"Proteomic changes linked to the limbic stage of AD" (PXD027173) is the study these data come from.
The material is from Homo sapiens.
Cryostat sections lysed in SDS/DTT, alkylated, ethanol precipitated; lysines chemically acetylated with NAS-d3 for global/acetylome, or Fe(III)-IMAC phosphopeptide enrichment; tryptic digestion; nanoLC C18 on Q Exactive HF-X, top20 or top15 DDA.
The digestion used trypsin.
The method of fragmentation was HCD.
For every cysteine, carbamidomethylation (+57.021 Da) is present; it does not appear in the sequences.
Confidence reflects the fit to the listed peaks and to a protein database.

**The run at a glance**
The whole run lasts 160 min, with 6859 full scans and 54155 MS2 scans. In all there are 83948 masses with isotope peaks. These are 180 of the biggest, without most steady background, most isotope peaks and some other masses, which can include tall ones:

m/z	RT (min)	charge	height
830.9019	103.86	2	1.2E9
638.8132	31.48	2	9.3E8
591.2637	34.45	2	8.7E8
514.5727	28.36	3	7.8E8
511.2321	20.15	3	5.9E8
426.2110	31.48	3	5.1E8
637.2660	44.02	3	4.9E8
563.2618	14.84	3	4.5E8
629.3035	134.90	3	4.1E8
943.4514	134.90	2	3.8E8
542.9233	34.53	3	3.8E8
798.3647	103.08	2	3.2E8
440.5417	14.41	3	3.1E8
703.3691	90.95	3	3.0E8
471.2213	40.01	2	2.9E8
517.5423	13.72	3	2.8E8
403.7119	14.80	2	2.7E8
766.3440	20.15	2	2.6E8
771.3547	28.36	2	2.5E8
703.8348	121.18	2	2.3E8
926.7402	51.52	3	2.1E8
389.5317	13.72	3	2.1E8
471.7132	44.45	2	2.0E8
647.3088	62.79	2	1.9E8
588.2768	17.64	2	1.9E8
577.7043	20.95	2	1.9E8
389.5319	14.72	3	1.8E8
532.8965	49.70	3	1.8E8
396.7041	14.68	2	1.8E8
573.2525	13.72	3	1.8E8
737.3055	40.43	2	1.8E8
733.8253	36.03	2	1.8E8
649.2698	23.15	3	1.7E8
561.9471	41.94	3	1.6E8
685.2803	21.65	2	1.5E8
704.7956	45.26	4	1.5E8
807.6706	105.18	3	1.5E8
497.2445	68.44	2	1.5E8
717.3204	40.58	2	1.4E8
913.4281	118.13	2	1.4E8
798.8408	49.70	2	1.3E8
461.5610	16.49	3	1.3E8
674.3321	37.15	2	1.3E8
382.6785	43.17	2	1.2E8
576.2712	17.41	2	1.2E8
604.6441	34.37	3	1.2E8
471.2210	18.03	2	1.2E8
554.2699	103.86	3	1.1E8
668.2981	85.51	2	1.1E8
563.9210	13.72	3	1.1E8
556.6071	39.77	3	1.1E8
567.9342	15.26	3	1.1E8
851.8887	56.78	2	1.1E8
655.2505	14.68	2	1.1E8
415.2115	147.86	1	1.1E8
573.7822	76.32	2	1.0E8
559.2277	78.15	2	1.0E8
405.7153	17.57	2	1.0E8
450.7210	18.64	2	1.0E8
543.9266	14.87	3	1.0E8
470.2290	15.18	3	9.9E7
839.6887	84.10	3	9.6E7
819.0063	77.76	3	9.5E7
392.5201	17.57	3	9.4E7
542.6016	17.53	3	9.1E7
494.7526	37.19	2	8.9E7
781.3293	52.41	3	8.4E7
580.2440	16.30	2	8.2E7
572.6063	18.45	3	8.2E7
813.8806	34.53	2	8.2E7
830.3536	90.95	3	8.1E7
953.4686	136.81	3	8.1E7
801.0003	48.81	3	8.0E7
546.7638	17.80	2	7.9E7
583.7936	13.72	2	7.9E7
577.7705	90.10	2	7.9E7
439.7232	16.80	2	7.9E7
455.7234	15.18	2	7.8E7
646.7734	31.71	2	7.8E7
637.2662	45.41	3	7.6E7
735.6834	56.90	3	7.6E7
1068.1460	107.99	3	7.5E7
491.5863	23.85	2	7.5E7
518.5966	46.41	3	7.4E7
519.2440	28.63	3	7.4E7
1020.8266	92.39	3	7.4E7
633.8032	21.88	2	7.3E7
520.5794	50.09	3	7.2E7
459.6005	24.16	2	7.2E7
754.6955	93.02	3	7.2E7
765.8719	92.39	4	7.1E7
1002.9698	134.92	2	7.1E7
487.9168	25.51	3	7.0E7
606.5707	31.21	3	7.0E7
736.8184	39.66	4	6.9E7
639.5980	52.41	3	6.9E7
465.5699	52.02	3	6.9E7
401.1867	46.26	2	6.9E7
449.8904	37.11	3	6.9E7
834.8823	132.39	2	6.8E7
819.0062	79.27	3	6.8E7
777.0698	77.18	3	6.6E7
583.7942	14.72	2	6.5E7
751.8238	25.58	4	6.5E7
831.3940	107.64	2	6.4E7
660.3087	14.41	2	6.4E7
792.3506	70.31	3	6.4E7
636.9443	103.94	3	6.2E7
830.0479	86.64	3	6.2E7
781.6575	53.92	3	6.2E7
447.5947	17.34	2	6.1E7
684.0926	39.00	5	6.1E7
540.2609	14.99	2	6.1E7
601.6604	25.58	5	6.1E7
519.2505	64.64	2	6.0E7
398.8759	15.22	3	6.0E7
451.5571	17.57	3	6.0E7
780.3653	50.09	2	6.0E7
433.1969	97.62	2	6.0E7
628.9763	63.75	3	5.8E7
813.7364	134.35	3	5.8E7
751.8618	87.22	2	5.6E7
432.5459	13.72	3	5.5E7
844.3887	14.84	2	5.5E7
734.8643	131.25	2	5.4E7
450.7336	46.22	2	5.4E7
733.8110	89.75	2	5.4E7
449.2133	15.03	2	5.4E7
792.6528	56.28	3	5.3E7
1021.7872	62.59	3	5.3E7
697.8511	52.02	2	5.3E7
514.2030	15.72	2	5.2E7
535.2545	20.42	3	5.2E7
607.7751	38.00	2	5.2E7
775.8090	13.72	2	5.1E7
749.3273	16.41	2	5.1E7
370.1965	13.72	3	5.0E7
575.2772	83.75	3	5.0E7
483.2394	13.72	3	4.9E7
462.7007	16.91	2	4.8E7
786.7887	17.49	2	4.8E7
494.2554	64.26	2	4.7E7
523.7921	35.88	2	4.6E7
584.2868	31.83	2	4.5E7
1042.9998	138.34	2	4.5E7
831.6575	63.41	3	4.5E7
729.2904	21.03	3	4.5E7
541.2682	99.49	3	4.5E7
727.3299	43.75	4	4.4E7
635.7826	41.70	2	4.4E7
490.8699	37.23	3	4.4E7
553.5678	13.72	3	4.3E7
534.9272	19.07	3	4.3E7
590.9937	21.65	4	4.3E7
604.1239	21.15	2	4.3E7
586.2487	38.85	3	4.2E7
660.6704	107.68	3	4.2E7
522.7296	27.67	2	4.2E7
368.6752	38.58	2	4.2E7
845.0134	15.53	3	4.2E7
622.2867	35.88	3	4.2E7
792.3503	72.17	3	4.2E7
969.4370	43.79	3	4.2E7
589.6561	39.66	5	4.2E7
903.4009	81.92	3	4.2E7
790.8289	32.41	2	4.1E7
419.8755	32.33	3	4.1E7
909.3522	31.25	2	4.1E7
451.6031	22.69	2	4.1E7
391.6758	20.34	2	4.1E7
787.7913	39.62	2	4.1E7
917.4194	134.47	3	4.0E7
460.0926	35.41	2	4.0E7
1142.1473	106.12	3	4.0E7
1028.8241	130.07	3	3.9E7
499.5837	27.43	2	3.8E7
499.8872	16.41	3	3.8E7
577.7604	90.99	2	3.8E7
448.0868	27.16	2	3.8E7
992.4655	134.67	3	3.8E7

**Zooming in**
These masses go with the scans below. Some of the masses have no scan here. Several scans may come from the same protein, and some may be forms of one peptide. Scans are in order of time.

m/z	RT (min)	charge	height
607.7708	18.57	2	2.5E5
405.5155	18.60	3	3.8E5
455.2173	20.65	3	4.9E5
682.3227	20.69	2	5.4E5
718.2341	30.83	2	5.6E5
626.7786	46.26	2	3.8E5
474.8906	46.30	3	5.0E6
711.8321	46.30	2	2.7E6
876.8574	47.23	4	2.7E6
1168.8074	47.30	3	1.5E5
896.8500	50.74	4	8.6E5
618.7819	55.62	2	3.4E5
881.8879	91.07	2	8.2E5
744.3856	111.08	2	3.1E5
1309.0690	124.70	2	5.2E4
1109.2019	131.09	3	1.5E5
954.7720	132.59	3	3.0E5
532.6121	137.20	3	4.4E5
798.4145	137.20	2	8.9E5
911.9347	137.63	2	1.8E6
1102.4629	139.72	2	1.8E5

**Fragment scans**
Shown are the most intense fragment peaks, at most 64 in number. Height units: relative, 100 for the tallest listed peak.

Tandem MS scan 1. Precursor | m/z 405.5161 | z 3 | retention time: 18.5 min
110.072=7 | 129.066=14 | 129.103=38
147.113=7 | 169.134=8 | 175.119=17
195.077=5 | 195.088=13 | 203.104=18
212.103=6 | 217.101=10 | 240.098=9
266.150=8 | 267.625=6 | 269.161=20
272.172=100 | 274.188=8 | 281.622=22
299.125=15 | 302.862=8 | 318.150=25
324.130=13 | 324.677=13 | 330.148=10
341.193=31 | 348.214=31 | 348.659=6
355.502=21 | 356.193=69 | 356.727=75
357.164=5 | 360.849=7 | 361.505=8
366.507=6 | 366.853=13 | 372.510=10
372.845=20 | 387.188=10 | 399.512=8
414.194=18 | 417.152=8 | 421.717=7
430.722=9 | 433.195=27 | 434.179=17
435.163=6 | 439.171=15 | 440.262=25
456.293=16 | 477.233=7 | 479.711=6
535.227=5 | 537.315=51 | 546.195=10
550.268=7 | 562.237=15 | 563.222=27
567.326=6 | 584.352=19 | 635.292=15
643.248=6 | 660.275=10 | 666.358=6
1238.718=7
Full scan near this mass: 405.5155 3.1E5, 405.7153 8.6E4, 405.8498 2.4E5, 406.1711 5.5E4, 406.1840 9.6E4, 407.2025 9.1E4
Fragment annotation:
175.119,y_1 +R
272.172,y_2 +P
439.171,y_3 +S(ph)
635.292,y_5 +PV
318.150,y_5^2+
479.711,y_8^2+ +GHE
341.193,y_3-H3PO4
440.262,y_4-H3PO4
537.315,y_5-H3PO4
269.161,y_5-H3PO4^2+
666.358,y_6-H3PO4
430.722,y_8-H3PO4^2+
535.227,y_9-NH3^2+
240.098,b_2-NH3
433.195,b_4-H2O
434.179,b_4-NH3
217.101,b_4-H2O^2+
562.237,b_5-H2O
563.222,b_5-NH3
281.622,b_5-H2O^2+
660.275,b_6-NH3
330.148,b_6-H2O^2+
399.512,parent-H2O^3+
195.088,int(GH)
324.130,int(GHE)
110.072,Imm-H
Shortlist:
- QQGHEPVS(ph)PR - near certain

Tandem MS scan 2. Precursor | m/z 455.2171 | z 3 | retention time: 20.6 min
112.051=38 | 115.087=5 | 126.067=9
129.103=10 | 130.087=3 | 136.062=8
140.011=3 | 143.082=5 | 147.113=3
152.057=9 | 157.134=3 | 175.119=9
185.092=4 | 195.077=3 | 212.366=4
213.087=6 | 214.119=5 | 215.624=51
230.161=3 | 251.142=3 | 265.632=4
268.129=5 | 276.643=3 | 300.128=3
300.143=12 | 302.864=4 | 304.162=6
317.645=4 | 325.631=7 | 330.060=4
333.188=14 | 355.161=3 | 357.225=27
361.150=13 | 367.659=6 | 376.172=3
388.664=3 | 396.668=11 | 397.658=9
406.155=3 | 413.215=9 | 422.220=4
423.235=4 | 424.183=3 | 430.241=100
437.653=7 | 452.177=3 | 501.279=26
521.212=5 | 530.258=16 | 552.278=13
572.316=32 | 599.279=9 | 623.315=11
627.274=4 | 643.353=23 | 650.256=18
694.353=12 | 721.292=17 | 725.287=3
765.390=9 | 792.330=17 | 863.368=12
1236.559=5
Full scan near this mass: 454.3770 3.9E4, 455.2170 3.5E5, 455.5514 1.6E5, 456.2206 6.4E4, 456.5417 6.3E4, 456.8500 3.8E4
Fragment annotation:
175.119,y_1 +R
333.188,y_3 +GT
430.241,y_4 +P
215.624,y_4^2+
501.279,y_5 +A
251.142,y_5^2+
572.316,y_6 +A
643.353,y_7 +A
422.220,y_9^2+ +EA
521.212,b_4
650.256,b_5 +E
325.631,b_5^2+
721.292,b_6 +A
361.150,b_6^2+
792.330,b_7 +A
396.668,b_7^2+
863.368,b_8 +A
413.215,y_4-NH3
423.235,b_4-H3PO4
552.278,b_5-H3PO4
276.643,b_5-H3PO4^2+
623.315,b_6-H3PO4
694.353,b_7-H3PO4
765.390,b_8-H3PO4
115.087,int(AA-CO)
143.082,int(AA)
214.119,int(AAA)
355.161,int(PQE)
Shortlist:
- KS(ph)PQEAAAAPGTR - near certain

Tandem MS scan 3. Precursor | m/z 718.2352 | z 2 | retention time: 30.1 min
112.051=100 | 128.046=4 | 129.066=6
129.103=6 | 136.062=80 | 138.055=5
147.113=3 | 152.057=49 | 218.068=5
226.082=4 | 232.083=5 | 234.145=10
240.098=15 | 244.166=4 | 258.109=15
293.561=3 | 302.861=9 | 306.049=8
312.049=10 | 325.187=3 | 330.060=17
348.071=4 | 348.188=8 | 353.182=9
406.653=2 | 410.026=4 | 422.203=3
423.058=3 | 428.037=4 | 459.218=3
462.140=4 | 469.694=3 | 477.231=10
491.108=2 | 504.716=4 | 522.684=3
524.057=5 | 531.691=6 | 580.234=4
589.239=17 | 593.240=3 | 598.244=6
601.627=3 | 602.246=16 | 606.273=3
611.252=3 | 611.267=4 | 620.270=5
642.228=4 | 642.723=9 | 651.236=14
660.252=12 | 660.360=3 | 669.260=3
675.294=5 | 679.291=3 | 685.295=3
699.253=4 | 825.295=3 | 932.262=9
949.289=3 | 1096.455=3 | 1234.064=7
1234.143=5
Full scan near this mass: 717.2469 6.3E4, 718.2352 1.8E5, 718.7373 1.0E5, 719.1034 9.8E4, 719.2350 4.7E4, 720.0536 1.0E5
Fragment annotation: -
Shortlist: unidentified

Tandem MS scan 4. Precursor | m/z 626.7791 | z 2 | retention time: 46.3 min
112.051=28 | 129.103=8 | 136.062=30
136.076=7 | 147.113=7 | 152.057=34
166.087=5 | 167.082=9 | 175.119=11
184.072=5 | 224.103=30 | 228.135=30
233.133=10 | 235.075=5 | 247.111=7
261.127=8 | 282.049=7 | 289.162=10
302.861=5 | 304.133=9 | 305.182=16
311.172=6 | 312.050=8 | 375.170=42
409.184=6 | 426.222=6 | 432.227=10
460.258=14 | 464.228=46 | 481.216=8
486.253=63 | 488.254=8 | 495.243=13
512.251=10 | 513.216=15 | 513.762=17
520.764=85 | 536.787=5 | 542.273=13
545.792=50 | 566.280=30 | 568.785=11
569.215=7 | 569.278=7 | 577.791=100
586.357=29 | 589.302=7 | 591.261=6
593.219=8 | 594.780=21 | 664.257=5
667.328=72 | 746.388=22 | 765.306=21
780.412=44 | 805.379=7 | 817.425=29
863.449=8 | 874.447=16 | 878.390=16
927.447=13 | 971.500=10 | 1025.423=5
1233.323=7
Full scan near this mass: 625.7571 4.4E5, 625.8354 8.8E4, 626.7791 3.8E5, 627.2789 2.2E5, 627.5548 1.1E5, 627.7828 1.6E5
Fragment annotation:
175.119,y_1 +R
289.162,y_2 +N
426.222,y_3 +H
593.219,y_4 +S(ph)
664.257,y_5 +A
765.306,y_6 +T
878.390,y_7 +I
1025.423,y_8 +M(ox)
513.216,y_8^2+
591.261,y_10^2+ +GV
228.135,b_3 +AGV
375.170,b_4 +M(ox)
488.254,b_5 +I
589.302,b_6 +T
495.243,y_4-H3PO4
566.280,y_5-H3PO4
667.328,y_6-H3PO4
780.412,y_7-H3PO4
927.447,y_8-H3PO4
464.228,y_8-H3PO4^2+
481.216,y_8-CH4SO^2+
513.762,y_9-H3PO4^2+
542.273,y_10-H3PO4^2+
311.172,b_4-CH4SO
460.258,a_5
577.791,parent-H3PO4^2+
594.780,parent-CH4SO^2+
233.133,int(M(ox)I-CO)
247.111,int(VM(ox))
261.127,int(M(ox)I)
304.133,int(GVM(ox))
Shortlist:
- AGVM(ox)ITAS(ph)HNR - near certain

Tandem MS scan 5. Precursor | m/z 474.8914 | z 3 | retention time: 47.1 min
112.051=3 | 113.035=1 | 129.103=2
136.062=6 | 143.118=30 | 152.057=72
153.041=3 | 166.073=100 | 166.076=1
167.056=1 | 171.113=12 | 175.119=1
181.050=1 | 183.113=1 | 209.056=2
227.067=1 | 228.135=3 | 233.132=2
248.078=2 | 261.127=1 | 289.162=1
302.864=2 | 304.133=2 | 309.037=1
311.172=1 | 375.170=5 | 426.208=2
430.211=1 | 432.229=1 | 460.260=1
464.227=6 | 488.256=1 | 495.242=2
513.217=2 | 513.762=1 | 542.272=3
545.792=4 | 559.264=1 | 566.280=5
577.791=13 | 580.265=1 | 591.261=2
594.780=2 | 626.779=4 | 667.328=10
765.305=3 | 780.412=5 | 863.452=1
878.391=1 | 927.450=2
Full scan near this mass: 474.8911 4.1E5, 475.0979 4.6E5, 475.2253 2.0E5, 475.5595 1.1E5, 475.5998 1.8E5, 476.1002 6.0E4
Compared with scan 4, this peptide measures about 170.11 Da heavier. Recurring here: scan 4's y_1, y_2, y_6, y_7, y_8^2+ and y_10^2+.
Fragment annotation:
175.119,y_1 +R
289.162,y_2 +N
765.305,y_6
878.391,y_7 +I
513.217,y_8^2+ +M(ox)
591.261,y_10^2+ +GV
626.779,y_11^2+ +A
171.113,b_2 +AV
495.242,y_4-H3PO4
566.280,y_5-H3PO4
667.328,y_6-H3PO4
780.412,y_7-H3PO4
927.450,y_8-H3PO4
464.227,y_8-H3PO4^2+
513.762,y_9-H3PO4^2+
542.272,y_10-H3PO4^2+
559.264,y_10-CH4SO^2+
577.791,y_11-H3PO4^2+
594.780,y_11-CH4SO^2+
143.118,a_2
228.135,int(VAG)
304.133,int(GVM(ox))
375.170,int(AGVM(ox))
Shortlist:
- AVAGVM(ox)ITAS(ph)HNR - near certain

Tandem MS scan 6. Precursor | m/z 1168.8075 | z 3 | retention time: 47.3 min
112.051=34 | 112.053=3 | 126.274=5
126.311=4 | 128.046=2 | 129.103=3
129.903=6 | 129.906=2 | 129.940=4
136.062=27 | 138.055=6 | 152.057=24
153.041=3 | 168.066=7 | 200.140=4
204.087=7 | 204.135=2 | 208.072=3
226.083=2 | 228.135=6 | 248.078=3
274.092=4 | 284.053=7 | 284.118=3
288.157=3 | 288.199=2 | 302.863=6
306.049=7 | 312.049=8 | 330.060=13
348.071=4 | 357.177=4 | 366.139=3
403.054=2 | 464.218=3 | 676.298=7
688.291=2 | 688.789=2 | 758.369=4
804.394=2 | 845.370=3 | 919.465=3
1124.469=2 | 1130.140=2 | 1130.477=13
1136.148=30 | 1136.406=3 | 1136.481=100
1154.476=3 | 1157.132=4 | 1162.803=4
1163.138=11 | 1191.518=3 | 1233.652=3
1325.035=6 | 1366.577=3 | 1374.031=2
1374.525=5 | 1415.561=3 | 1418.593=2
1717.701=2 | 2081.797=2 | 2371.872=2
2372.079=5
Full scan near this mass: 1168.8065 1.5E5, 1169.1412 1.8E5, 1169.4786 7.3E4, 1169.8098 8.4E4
Fragment annotation:
204.135,y_2 +GK
464.218,y_4 +ME
676.298,y_6 +PD
804.394,y_7 +K
1191.518,y_10 +EEE
1374.031,y_24^2+
228.135,b_2 +NL
357.177,b_3 +E
758.369,b_7
1717.701,b_16
129.103,y_1-H2O
688.291,y_12-H3PO4^2+
845.370,y_15-H3PO4^2+
1154.476,y_21-H3PO4^2+
1325.035,y_24-H3PO4^2+
200.140,a_2
1136.148,parent-H3PO4^3+
1162.803,parent-H2O^3+
1163.138,parent-NH3^3+
688.789,y_12-H3PO4^2+ iso1
1136.481,parent-H3PO4^3+ iso1
1374.525,y_24^2+ iso1
Shortlist:
- NLESEGKPEDEGSTEDEGKS(ph)DEEEKPDMEGK - very likely

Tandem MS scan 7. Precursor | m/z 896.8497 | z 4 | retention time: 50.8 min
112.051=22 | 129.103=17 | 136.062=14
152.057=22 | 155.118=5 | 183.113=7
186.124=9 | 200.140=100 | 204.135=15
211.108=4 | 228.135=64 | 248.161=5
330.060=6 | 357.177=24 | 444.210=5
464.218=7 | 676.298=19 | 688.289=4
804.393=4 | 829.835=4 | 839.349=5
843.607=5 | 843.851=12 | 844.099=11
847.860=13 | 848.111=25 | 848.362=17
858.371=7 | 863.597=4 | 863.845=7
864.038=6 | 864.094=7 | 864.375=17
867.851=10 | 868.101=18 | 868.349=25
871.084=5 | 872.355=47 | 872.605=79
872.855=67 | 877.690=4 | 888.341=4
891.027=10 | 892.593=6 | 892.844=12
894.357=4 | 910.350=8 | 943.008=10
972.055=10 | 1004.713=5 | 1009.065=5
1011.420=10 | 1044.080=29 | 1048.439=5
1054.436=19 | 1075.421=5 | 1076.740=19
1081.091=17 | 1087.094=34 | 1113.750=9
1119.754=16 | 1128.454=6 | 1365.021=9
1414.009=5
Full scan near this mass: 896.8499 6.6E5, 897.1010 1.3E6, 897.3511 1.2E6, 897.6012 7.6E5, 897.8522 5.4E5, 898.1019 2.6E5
Relative to scan 6, this peptide measures about 79.97 Da heavier. The peaks in common include scan 6's b_2, b_3, y_2, y_4, y_6 and y_7. Moved by the same mass, divided by the ion's charge: that scan's y_24^2+ to 1414.009.
Fragment annotation:
204.135,y_2 +GK
464.218,y_4 +ME
676.298,y_6 +PD
804.393,y_7 +K
829.835,y_14^2+
894.357,y_15^2+ +E
1414.009,y_24^2+
943.008,y_24^3+
1004.713,y_26^3+ +GK
1076.740,y_28^3+ +SE
1119.754,y_29^3+ +E
228.135,b_2 +NL
357.177,b_3 +E
444.210,b_4 +S
129.103,y_1-H2O
186.124,y_2-H2O
688.289,y_12-H3PO4^2+
1365.021,y_24-H3PO4^2+
211.108,b_2-NH3
200.140,a_2
872.355,parent-H3PO4^4+
892.593,parent-NH3^4+
872.605,parent-H3PO4^4+ iso1
872.855,parent-H3PO4^4+ iso2
892.844,parent-NH3^4+ iso1
Shortlist:
- NLESEGKPEDEGS(ph)TEDEGKS(ph)DEEEKPDMEGK - toss-up
- NLESEGKPEDEGST(ph)EDEGKS(ph)DEEEKPDMEGK - long shot
Localization is not certain.

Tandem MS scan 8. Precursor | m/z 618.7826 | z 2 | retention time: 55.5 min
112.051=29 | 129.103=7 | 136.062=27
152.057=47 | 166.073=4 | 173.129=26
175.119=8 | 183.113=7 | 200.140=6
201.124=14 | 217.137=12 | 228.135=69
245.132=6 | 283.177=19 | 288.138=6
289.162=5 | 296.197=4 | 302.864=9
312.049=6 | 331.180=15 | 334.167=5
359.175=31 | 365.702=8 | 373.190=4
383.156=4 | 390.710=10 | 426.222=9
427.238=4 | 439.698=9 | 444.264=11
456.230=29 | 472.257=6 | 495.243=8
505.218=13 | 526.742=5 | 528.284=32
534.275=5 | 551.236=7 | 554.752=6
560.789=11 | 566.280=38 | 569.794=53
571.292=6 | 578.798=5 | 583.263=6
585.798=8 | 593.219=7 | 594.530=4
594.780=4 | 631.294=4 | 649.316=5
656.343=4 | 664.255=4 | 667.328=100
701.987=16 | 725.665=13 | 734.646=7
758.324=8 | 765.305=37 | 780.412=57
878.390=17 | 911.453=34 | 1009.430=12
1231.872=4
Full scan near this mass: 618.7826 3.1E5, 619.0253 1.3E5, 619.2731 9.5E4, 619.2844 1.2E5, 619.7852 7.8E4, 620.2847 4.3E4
Relative to scan 4, the neutral mass is about 15.99 Da lighter. The peaks in common include scan 4's b_3, y_1, y_2, y_3, y_4, y_5, y_6 and y_7. Moved by the same mass, divided by the ion's charge: that scan's b_4 to 359.175, b_5 to 472.257, y_8 to 1009.430, y_8^2+ to 505.218, y_10^2+ to 583.263.
Fragment annotation:
175.119,y_1 +R
289.162,y_2 +N
426.222,y_3 +H
593.219,y_4 +S(ph)
664.255,y_5 +A
765.305,y_6 +T
383.156,y_6^2+
878.390,y_7 +I
439.698,y_7^2+
1009.430,y_8 +M
505.218,y_8^2+
554.752,y_9^2+ +V
583.263,y_10^2+ +G
228.135,b_3 +AGV
359.175,b_4 +M
472.257,b_5 +I
495.243,y_4-H3PO4
566.280,y_5-H3PO4
667.328,y_6-H3PO4
334.167,y_6-H3PO4^2+
780.412,y_7-H3PO4
390.710,y_7-H3PO4^2+
911.453,y_8-H3PO4
456.230,y_8-H3PO4^2+
534.275,y_10-H3PO4^2+
200.140,a_3
331.180,a_4
444.264,a_5
569.794,parent-H3PO4^2+
217.137,int(MI-CO)
245.132,int(MI)
288.138,int(GVM)
Shortlist:
- AGVMITAS(ph)HNR - near certain

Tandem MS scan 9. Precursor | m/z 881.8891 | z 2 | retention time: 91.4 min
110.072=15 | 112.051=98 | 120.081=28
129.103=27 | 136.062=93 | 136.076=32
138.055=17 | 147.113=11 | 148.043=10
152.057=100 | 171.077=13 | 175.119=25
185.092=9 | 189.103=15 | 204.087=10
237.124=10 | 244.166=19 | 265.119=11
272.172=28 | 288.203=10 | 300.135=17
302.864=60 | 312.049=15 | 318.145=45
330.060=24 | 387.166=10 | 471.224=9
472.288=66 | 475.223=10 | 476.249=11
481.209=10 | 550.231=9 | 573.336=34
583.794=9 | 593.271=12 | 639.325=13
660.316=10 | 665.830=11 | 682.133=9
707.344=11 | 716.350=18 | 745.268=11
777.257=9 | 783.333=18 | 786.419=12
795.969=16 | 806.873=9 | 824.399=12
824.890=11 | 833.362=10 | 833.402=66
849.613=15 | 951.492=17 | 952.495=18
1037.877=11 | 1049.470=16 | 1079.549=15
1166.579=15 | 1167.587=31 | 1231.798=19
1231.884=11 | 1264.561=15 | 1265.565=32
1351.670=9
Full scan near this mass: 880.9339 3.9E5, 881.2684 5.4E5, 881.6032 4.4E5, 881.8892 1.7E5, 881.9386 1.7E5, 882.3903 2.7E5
Fragment annotation:
175.119,y_1 +R
288.203,y_2 +L
472.288,y_4 +PS
573.336,y_5 +T
1049.470,y_9
1264.561,y_11 +SQ
951.492,y_9-H3PO4
476.249,y_9-H3PO4^2+
1079.549,y_10-H3PO4
1166.579,y_11-H3PO4
583.794,y_11-H3PO4^2+
318.145,b_3-H2O
481.209,b_4-H2O
783.333,b_7-H3PO4
120.081,Imm-F
136.076,Imm-Y
952.495,y_9-H3PO4 iso1
Shortlist:
- FSTYSQS(ph)PPDTPSLR - near certain

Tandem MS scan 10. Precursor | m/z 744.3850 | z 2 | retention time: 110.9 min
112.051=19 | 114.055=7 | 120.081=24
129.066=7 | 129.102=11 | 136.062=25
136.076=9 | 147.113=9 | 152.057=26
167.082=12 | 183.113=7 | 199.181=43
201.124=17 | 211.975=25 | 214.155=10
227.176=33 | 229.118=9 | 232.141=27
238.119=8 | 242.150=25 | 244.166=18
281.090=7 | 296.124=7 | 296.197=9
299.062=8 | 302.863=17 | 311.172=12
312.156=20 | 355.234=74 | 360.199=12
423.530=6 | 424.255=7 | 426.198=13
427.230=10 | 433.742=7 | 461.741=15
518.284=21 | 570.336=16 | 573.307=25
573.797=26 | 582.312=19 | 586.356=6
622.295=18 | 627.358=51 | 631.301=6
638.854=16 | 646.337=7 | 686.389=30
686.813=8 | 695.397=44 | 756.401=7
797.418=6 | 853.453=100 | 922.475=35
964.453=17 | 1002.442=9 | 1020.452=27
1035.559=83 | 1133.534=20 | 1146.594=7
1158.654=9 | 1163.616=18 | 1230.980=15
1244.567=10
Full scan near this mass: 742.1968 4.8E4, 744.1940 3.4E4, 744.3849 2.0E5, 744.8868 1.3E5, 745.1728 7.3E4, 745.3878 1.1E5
Fragment annotation:
232.141,y_2 +GR
360.199,y_3 +Q
570.336,y_5 +PL
627.358,y_6 +G
756.401,y_7 +E
853.453,y_8 +P
427.230,y_8^2+
1020.452,y_9 +S(ph)
1133.534,y_10 +I
631.301,y_11^2+ +Q
227.176,b_2 +IL
355.234,b_3 +Q
922.475,y_9-H3PO4
1002.442,y_9-H2O
461.741,y_9-H3PO4^2+
1035.559,y_10-H3PO4
518.284,y_10-H3PO4^2+
1163.616,y_11-H3PO4
1244.567,y_11-NH3
582.312,y_11-H3PO4^2+
622.295,y_11-H2O^2+
638.854,y_12-H3PO4^2+
1158.654,b_11-H3PO4
199.181,a_2
695.397,parent-H3PO4^2+
214.155,int(LQ-CO)
242.150,int(LQ)
281.090,int(IS(ph))
Shortlist:
- ILQIS(ph)PEGPLQGR - near certain

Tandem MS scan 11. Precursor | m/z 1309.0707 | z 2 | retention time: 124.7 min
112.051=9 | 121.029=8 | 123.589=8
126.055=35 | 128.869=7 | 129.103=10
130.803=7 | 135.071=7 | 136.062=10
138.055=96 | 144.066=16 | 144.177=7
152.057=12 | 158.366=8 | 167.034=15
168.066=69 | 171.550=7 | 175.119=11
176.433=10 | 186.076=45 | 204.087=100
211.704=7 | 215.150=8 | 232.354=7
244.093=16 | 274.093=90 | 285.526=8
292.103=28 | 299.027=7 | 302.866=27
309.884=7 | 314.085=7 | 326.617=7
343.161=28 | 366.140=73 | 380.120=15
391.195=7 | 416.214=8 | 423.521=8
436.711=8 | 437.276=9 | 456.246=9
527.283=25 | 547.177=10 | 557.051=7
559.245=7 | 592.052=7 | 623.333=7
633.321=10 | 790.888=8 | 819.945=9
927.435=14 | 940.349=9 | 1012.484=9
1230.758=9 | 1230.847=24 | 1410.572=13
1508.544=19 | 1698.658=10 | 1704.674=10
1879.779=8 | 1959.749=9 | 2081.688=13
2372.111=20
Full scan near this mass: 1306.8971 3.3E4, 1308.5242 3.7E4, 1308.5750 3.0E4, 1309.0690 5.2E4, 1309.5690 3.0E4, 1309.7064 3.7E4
Fragment annotation:
175.119,y_1 +R
391.195,y_3 +ES
633.321,y_5 +LE
1508.544,y_12
1704.674,y_14 +PV
244.093,b_2 +NE
343.161,b_3 +V
456.246,b_4 +I
527.283,b_5 +A
1410.572,y_12-H3PO4
1879.779,y_17-H3PO4
1959.749,y_17-H2O
Shortlist:
- NEVIAIESGPVGYDS(ph)EDELEESR - very likely

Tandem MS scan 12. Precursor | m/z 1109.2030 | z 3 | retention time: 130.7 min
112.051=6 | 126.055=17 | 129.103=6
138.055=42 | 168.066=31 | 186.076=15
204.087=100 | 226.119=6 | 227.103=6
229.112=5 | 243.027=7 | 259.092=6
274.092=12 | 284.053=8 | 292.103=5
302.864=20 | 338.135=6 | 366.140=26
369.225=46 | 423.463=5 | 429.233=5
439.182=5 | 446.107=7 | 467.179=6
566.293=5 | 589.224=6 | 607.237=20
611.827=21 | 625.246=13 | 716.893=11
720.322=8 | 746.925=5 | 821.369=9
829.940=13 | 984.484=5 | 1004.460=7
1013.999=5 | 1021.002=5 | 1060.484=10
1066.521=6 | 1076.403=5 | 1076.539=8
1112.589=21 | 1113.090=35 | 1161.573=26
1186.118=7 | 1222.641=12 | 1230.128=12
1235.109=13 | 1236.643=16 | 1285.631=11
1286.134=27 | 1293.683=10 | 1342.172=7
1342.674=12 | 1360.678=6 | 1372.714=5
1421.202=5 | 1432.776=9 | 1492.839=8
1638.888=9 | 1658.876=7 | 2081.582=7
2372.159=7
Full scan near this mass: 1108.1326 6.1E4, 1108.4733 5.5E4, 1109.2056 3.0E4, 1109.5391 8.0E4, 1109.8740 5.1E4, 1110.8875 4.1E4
Fragment annotation:
369.225,y_3 +PPR
1222.641,y_10
611.827,y_10^2+
1432.776,y_12 +PL
716.893,y_12^2+
1658.876,y_14 +PE
829.940,y_14^2+
1161.573,y_20^2+
1235.109,y_21^2+ +F
1285.631,y_22^2+ +T
1342.172,y_23^2+ +L
1421.202,y_25^2+ +GT
227.103,b_2 +EP
1004.460,b_9
1112.589,y_20-H3PO4^2+
1186.118,y_21-H3PO4^2+
1236.643,y_22-H3PO4^2+
338.135,b_3-H2O
467.179,b_4-H2O
625.246,b_6-H2O
1076.539,parent-H3PO4^3+
1113.090,y_20-H3PO4^2+ iso1
1286.134,y_22^2+ iso1
1342.674,y_23^2+ iso1
Shortlist:
- EPEEGTLTFPAQSLS(ph)PEPLPQEEEKLPPR - likely
- EPEEGTLTFPAQS(ph)LSPEPLPQEEEKLPPR - long shot
Localization is not certain.

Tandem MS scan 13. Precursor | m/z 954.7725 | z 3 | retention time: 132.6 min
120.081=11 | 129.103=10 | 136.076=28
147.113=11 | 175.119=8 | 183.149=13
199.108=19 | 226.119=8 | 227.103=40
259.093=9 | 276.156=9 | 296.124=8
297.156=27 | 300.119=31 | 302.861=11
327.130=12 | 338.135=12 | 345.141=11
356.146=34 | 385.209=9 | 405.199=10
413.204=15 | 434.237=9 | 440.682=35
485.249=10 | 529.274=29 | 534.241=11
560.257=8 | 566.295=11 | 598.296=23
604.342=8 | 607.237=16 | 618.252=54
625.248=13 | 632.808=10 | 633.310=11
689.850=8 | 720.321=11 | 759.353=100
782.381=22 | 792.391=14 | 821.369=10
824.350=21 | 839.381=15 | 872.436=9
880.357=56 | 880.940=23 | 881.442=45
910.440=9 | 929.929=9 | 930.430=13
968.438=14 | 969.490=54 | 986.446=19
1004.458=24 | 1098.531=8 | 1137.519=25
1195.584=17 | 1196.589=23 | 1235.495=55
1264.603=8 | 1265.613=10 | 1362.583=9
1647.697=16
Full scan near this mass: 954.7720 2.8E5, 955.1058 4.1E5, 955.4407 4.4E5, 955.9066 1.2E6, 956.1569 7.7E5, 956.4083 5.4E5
Fragment annotation:
147.113,y_1 +K
276.156,y_2 +E
405.199,y_3 +E
534.241,y_4 +E
759.353,y_6 +PQ
872.436,y_7 +L
969.490,y_8 +P
485.249,y_8^2+
1098.531,y_9 +E
1195.584,y_10 +P
598.296,y_10^2+
1362.583,y_11 +S(ph)
929.929,y_16^2+
227.103,b_2 +EP
356.146,b_3 +E
1004.458,b_9
129.103,y_1-H2O
1264.603,y_11-H3PO4
632.808,y_11-H3PO4^2+
880.940,y_16-H3PO4^2+
338.135,b_3-H2O
625.248,b_6-H2O
839.381,b_8-H2O
986.446,b_9-H2O
199.108,a_2
226.119,int(PQ)
259.093,int(EE)
297.156,int(PAQ)
120.081,Imm-F
633.310,y_11-H3PO4^2+ iso1
881.442,y_16-H3PO4^2+ iso1
930.430,y_16^2+ iso1
1196.589,y_10 iso1
1265.613,y_11-H3PO4 iso1
Shortlist:
- EPEEGTLTFPAQSLS(ph)PEPLPQEEEK - near certain

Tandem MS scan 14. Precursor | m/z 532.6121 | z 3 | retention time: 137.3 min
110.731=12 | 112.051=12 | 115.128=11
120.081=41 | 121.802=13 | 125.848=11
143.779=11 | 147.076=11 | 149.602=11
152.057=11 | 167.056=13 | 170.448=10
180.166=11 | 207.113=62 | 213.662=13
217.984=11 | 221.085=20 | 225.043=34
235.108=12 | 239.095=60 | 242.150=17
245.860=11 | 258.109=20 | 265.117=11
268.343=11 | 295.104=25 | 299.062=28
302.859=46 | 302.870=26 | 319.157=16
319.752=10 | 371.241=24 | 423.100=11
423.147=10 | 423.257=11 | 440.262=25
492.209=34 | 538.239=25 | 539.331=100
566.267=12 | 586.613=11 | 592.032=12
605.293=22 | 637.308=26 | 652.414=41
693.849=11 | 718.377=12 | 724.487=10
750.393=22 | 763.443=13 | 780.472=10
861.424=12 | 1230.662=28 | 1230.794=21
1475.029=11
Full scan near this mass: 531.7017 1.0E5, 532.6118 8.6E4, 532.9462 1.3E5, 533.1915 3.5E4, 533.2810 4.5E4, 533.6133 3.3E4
Fragment annotation:
371.241,y_3 +PVR
538.239,y_4 +S(ph)
637.308,y_5 +V
319.157,y_5^2+
750.393,y_6 +I
235.108,b_2 +SF
492.209,b_4 +QE
605.293,b_5 +I
718.377,b_6 +L
440.262,y_4-H3PO4
539.331,y_5-H3PO4
652.414,y_6-H3PO4
780.472,y_7-H3PO4
861.424,y_7-NH3
207.113,a_2
242.150,int(LQ)
258.109,int(QE)
120.081,Imm-F
Shortlist:
- SFQEILQIVS(ph)PVR - near certain

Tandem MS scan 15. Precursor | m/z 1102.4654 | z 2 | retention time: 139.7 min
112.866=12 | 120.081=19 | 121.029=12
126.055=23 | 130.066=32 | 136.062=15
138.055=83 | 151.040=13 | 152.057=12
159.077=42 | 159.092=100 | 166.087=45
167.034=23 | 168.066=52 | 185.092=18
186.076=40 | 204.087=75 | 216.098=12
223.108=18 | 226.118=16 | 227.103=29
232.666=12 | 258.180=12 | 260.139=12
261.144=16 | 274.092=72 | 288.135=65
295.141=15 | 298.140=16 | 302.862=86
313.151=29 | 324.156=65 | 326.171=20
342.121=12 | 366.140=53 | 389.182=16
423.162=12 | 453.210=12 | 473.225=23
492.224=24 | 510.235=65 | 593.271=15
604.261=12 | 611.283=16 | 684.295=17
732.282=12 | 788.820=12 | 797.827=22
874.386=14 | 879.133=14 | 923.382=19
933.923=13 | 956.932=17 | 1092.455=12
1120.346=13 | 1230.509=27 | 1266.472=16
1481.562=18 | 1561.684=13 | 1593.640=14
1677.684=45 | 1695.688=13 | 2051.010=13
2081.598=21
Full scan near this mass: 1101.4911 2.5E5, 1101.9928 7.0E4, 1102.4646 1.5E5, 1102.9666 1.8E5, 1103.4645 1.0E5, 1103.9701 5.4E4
Fragment annotation:
166.087,y_1 +F
223.108,y_2 +G
324.156,y_3 +T
510.235,y_4 +W
611.283,y_5 +T
159.077,b_2 +AS
1593.640,b_15
492.224,y_4-H2O
593.271,y_5-H2O
453.210,b_5-H2O
684.295,b_8-H3PO4
295.141,int(PSQ-H2O)
313.151,int(PSQ)
389.182,int(TWT)
120.081,Imm-F
159.092,Imm-W
Shortlist:
- ASPSQGSS(ph)PQEESQLTWTGF - likely
- ASPSQGS(ph)SPQEESQLTWTGF - long shot
- ASPSQGSSPQEES(ph)QLTWTGF - long shot
Localization is not certain.

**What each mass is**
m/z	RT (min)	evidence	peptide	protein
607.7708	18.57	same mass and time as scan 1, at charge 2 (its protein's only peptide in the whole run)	QQGHEPVS(ph)PR	WAC (rests on one peptide)
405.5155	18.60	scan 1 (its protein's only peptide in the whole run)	QQGHEPVS(ph)PR	WAC (rests on one peptide)
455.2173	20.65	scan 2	KS(ph)PQEAAAAPGTR	CRACDL
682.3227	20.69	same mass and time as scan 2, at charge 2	KS(ph)PQEAAAAPGTR	CRACDL
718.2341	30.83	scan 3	not assigned	-
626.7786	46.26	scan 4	AGVM(ox)ITAS(ph)HNR	PGM2L1
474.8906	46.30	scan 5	AVAGVM(ox)ITAS(ph)HNR	PGM2L1
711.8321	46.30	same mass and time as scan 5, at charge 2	AVAGVM(ox)ITAS(ph)HNR	PGM2L1
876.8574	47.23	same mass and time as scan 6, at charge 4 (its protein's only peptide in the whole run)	NLESEGKPEDEGSTEDEGKS(ph)DEEEKPDMEGK	TCEAL5 (rests on one peptide)
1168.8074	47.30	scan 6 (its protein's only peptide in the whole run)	NLESEGKPEDEGSTEDEGKS(ph)DEEEKPDMEGK	TCEAL5 (rests on one peptide)
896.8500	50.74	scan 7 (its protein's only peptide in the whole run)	NLESEGKPEDEGS(ph)TEDEGKS(ph)DEEEKPDMEGK (site uncertain)	TCEAL5 (rests on one peptide)
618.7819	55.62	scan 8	AGVMITAS(ph)HNR	PGM2L1
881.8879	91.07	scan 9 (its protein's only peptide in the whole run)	FSTYSQS(ph)PPDTPSLR	RIPOR1 (rests on one peptide)
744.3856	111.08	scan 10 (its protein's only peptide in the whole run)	ILQIS(ph)PEGPLQGR	DOCK10 (rests on one peptide)
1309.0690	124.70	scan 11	NEVIAIESGPVGYDS(ph)EDELEESR	CRACDL
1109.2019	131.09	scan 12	EPEEGTLTFPAQSLS(ph)PEPLPQEEEKLPPR (site uncertain)	APBB1
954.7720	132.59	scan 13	EPEEGTLTFPAQSLS(ph)PEPLPQEEEK	APBB1
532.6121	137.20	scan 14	SFQEILQIVS(ph)PVR	MON2
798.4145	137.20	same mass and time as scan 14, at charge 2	SFQEILQIVS(ph)PVR	MON2
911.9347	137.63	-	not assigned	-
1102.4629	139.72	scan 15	ASPSQGSS(ph)PQEESQLTWTGF (site uncertain)	APBB1

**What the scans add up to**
- Scans 2 and 11: 2 peptides of CRACD-like protein (CRACDL, Q6NV74). These scans cover residues 61-83 and 652-664 of its 962 residues.
- Scans 4, 5 and 8: 2 peptides of Glucose 1,6-bisphosphate synthase (PGM2L1, Q6PCE3). These scans cover residues 166-178 of its 622 residues.
- Scans 12, 13 and 15: 3 peptides of Amyloid beta precursor protein binding family B member 1 (APBB1, O00213). These scans cover residues 286-305 and 333-361 of its 710 residues.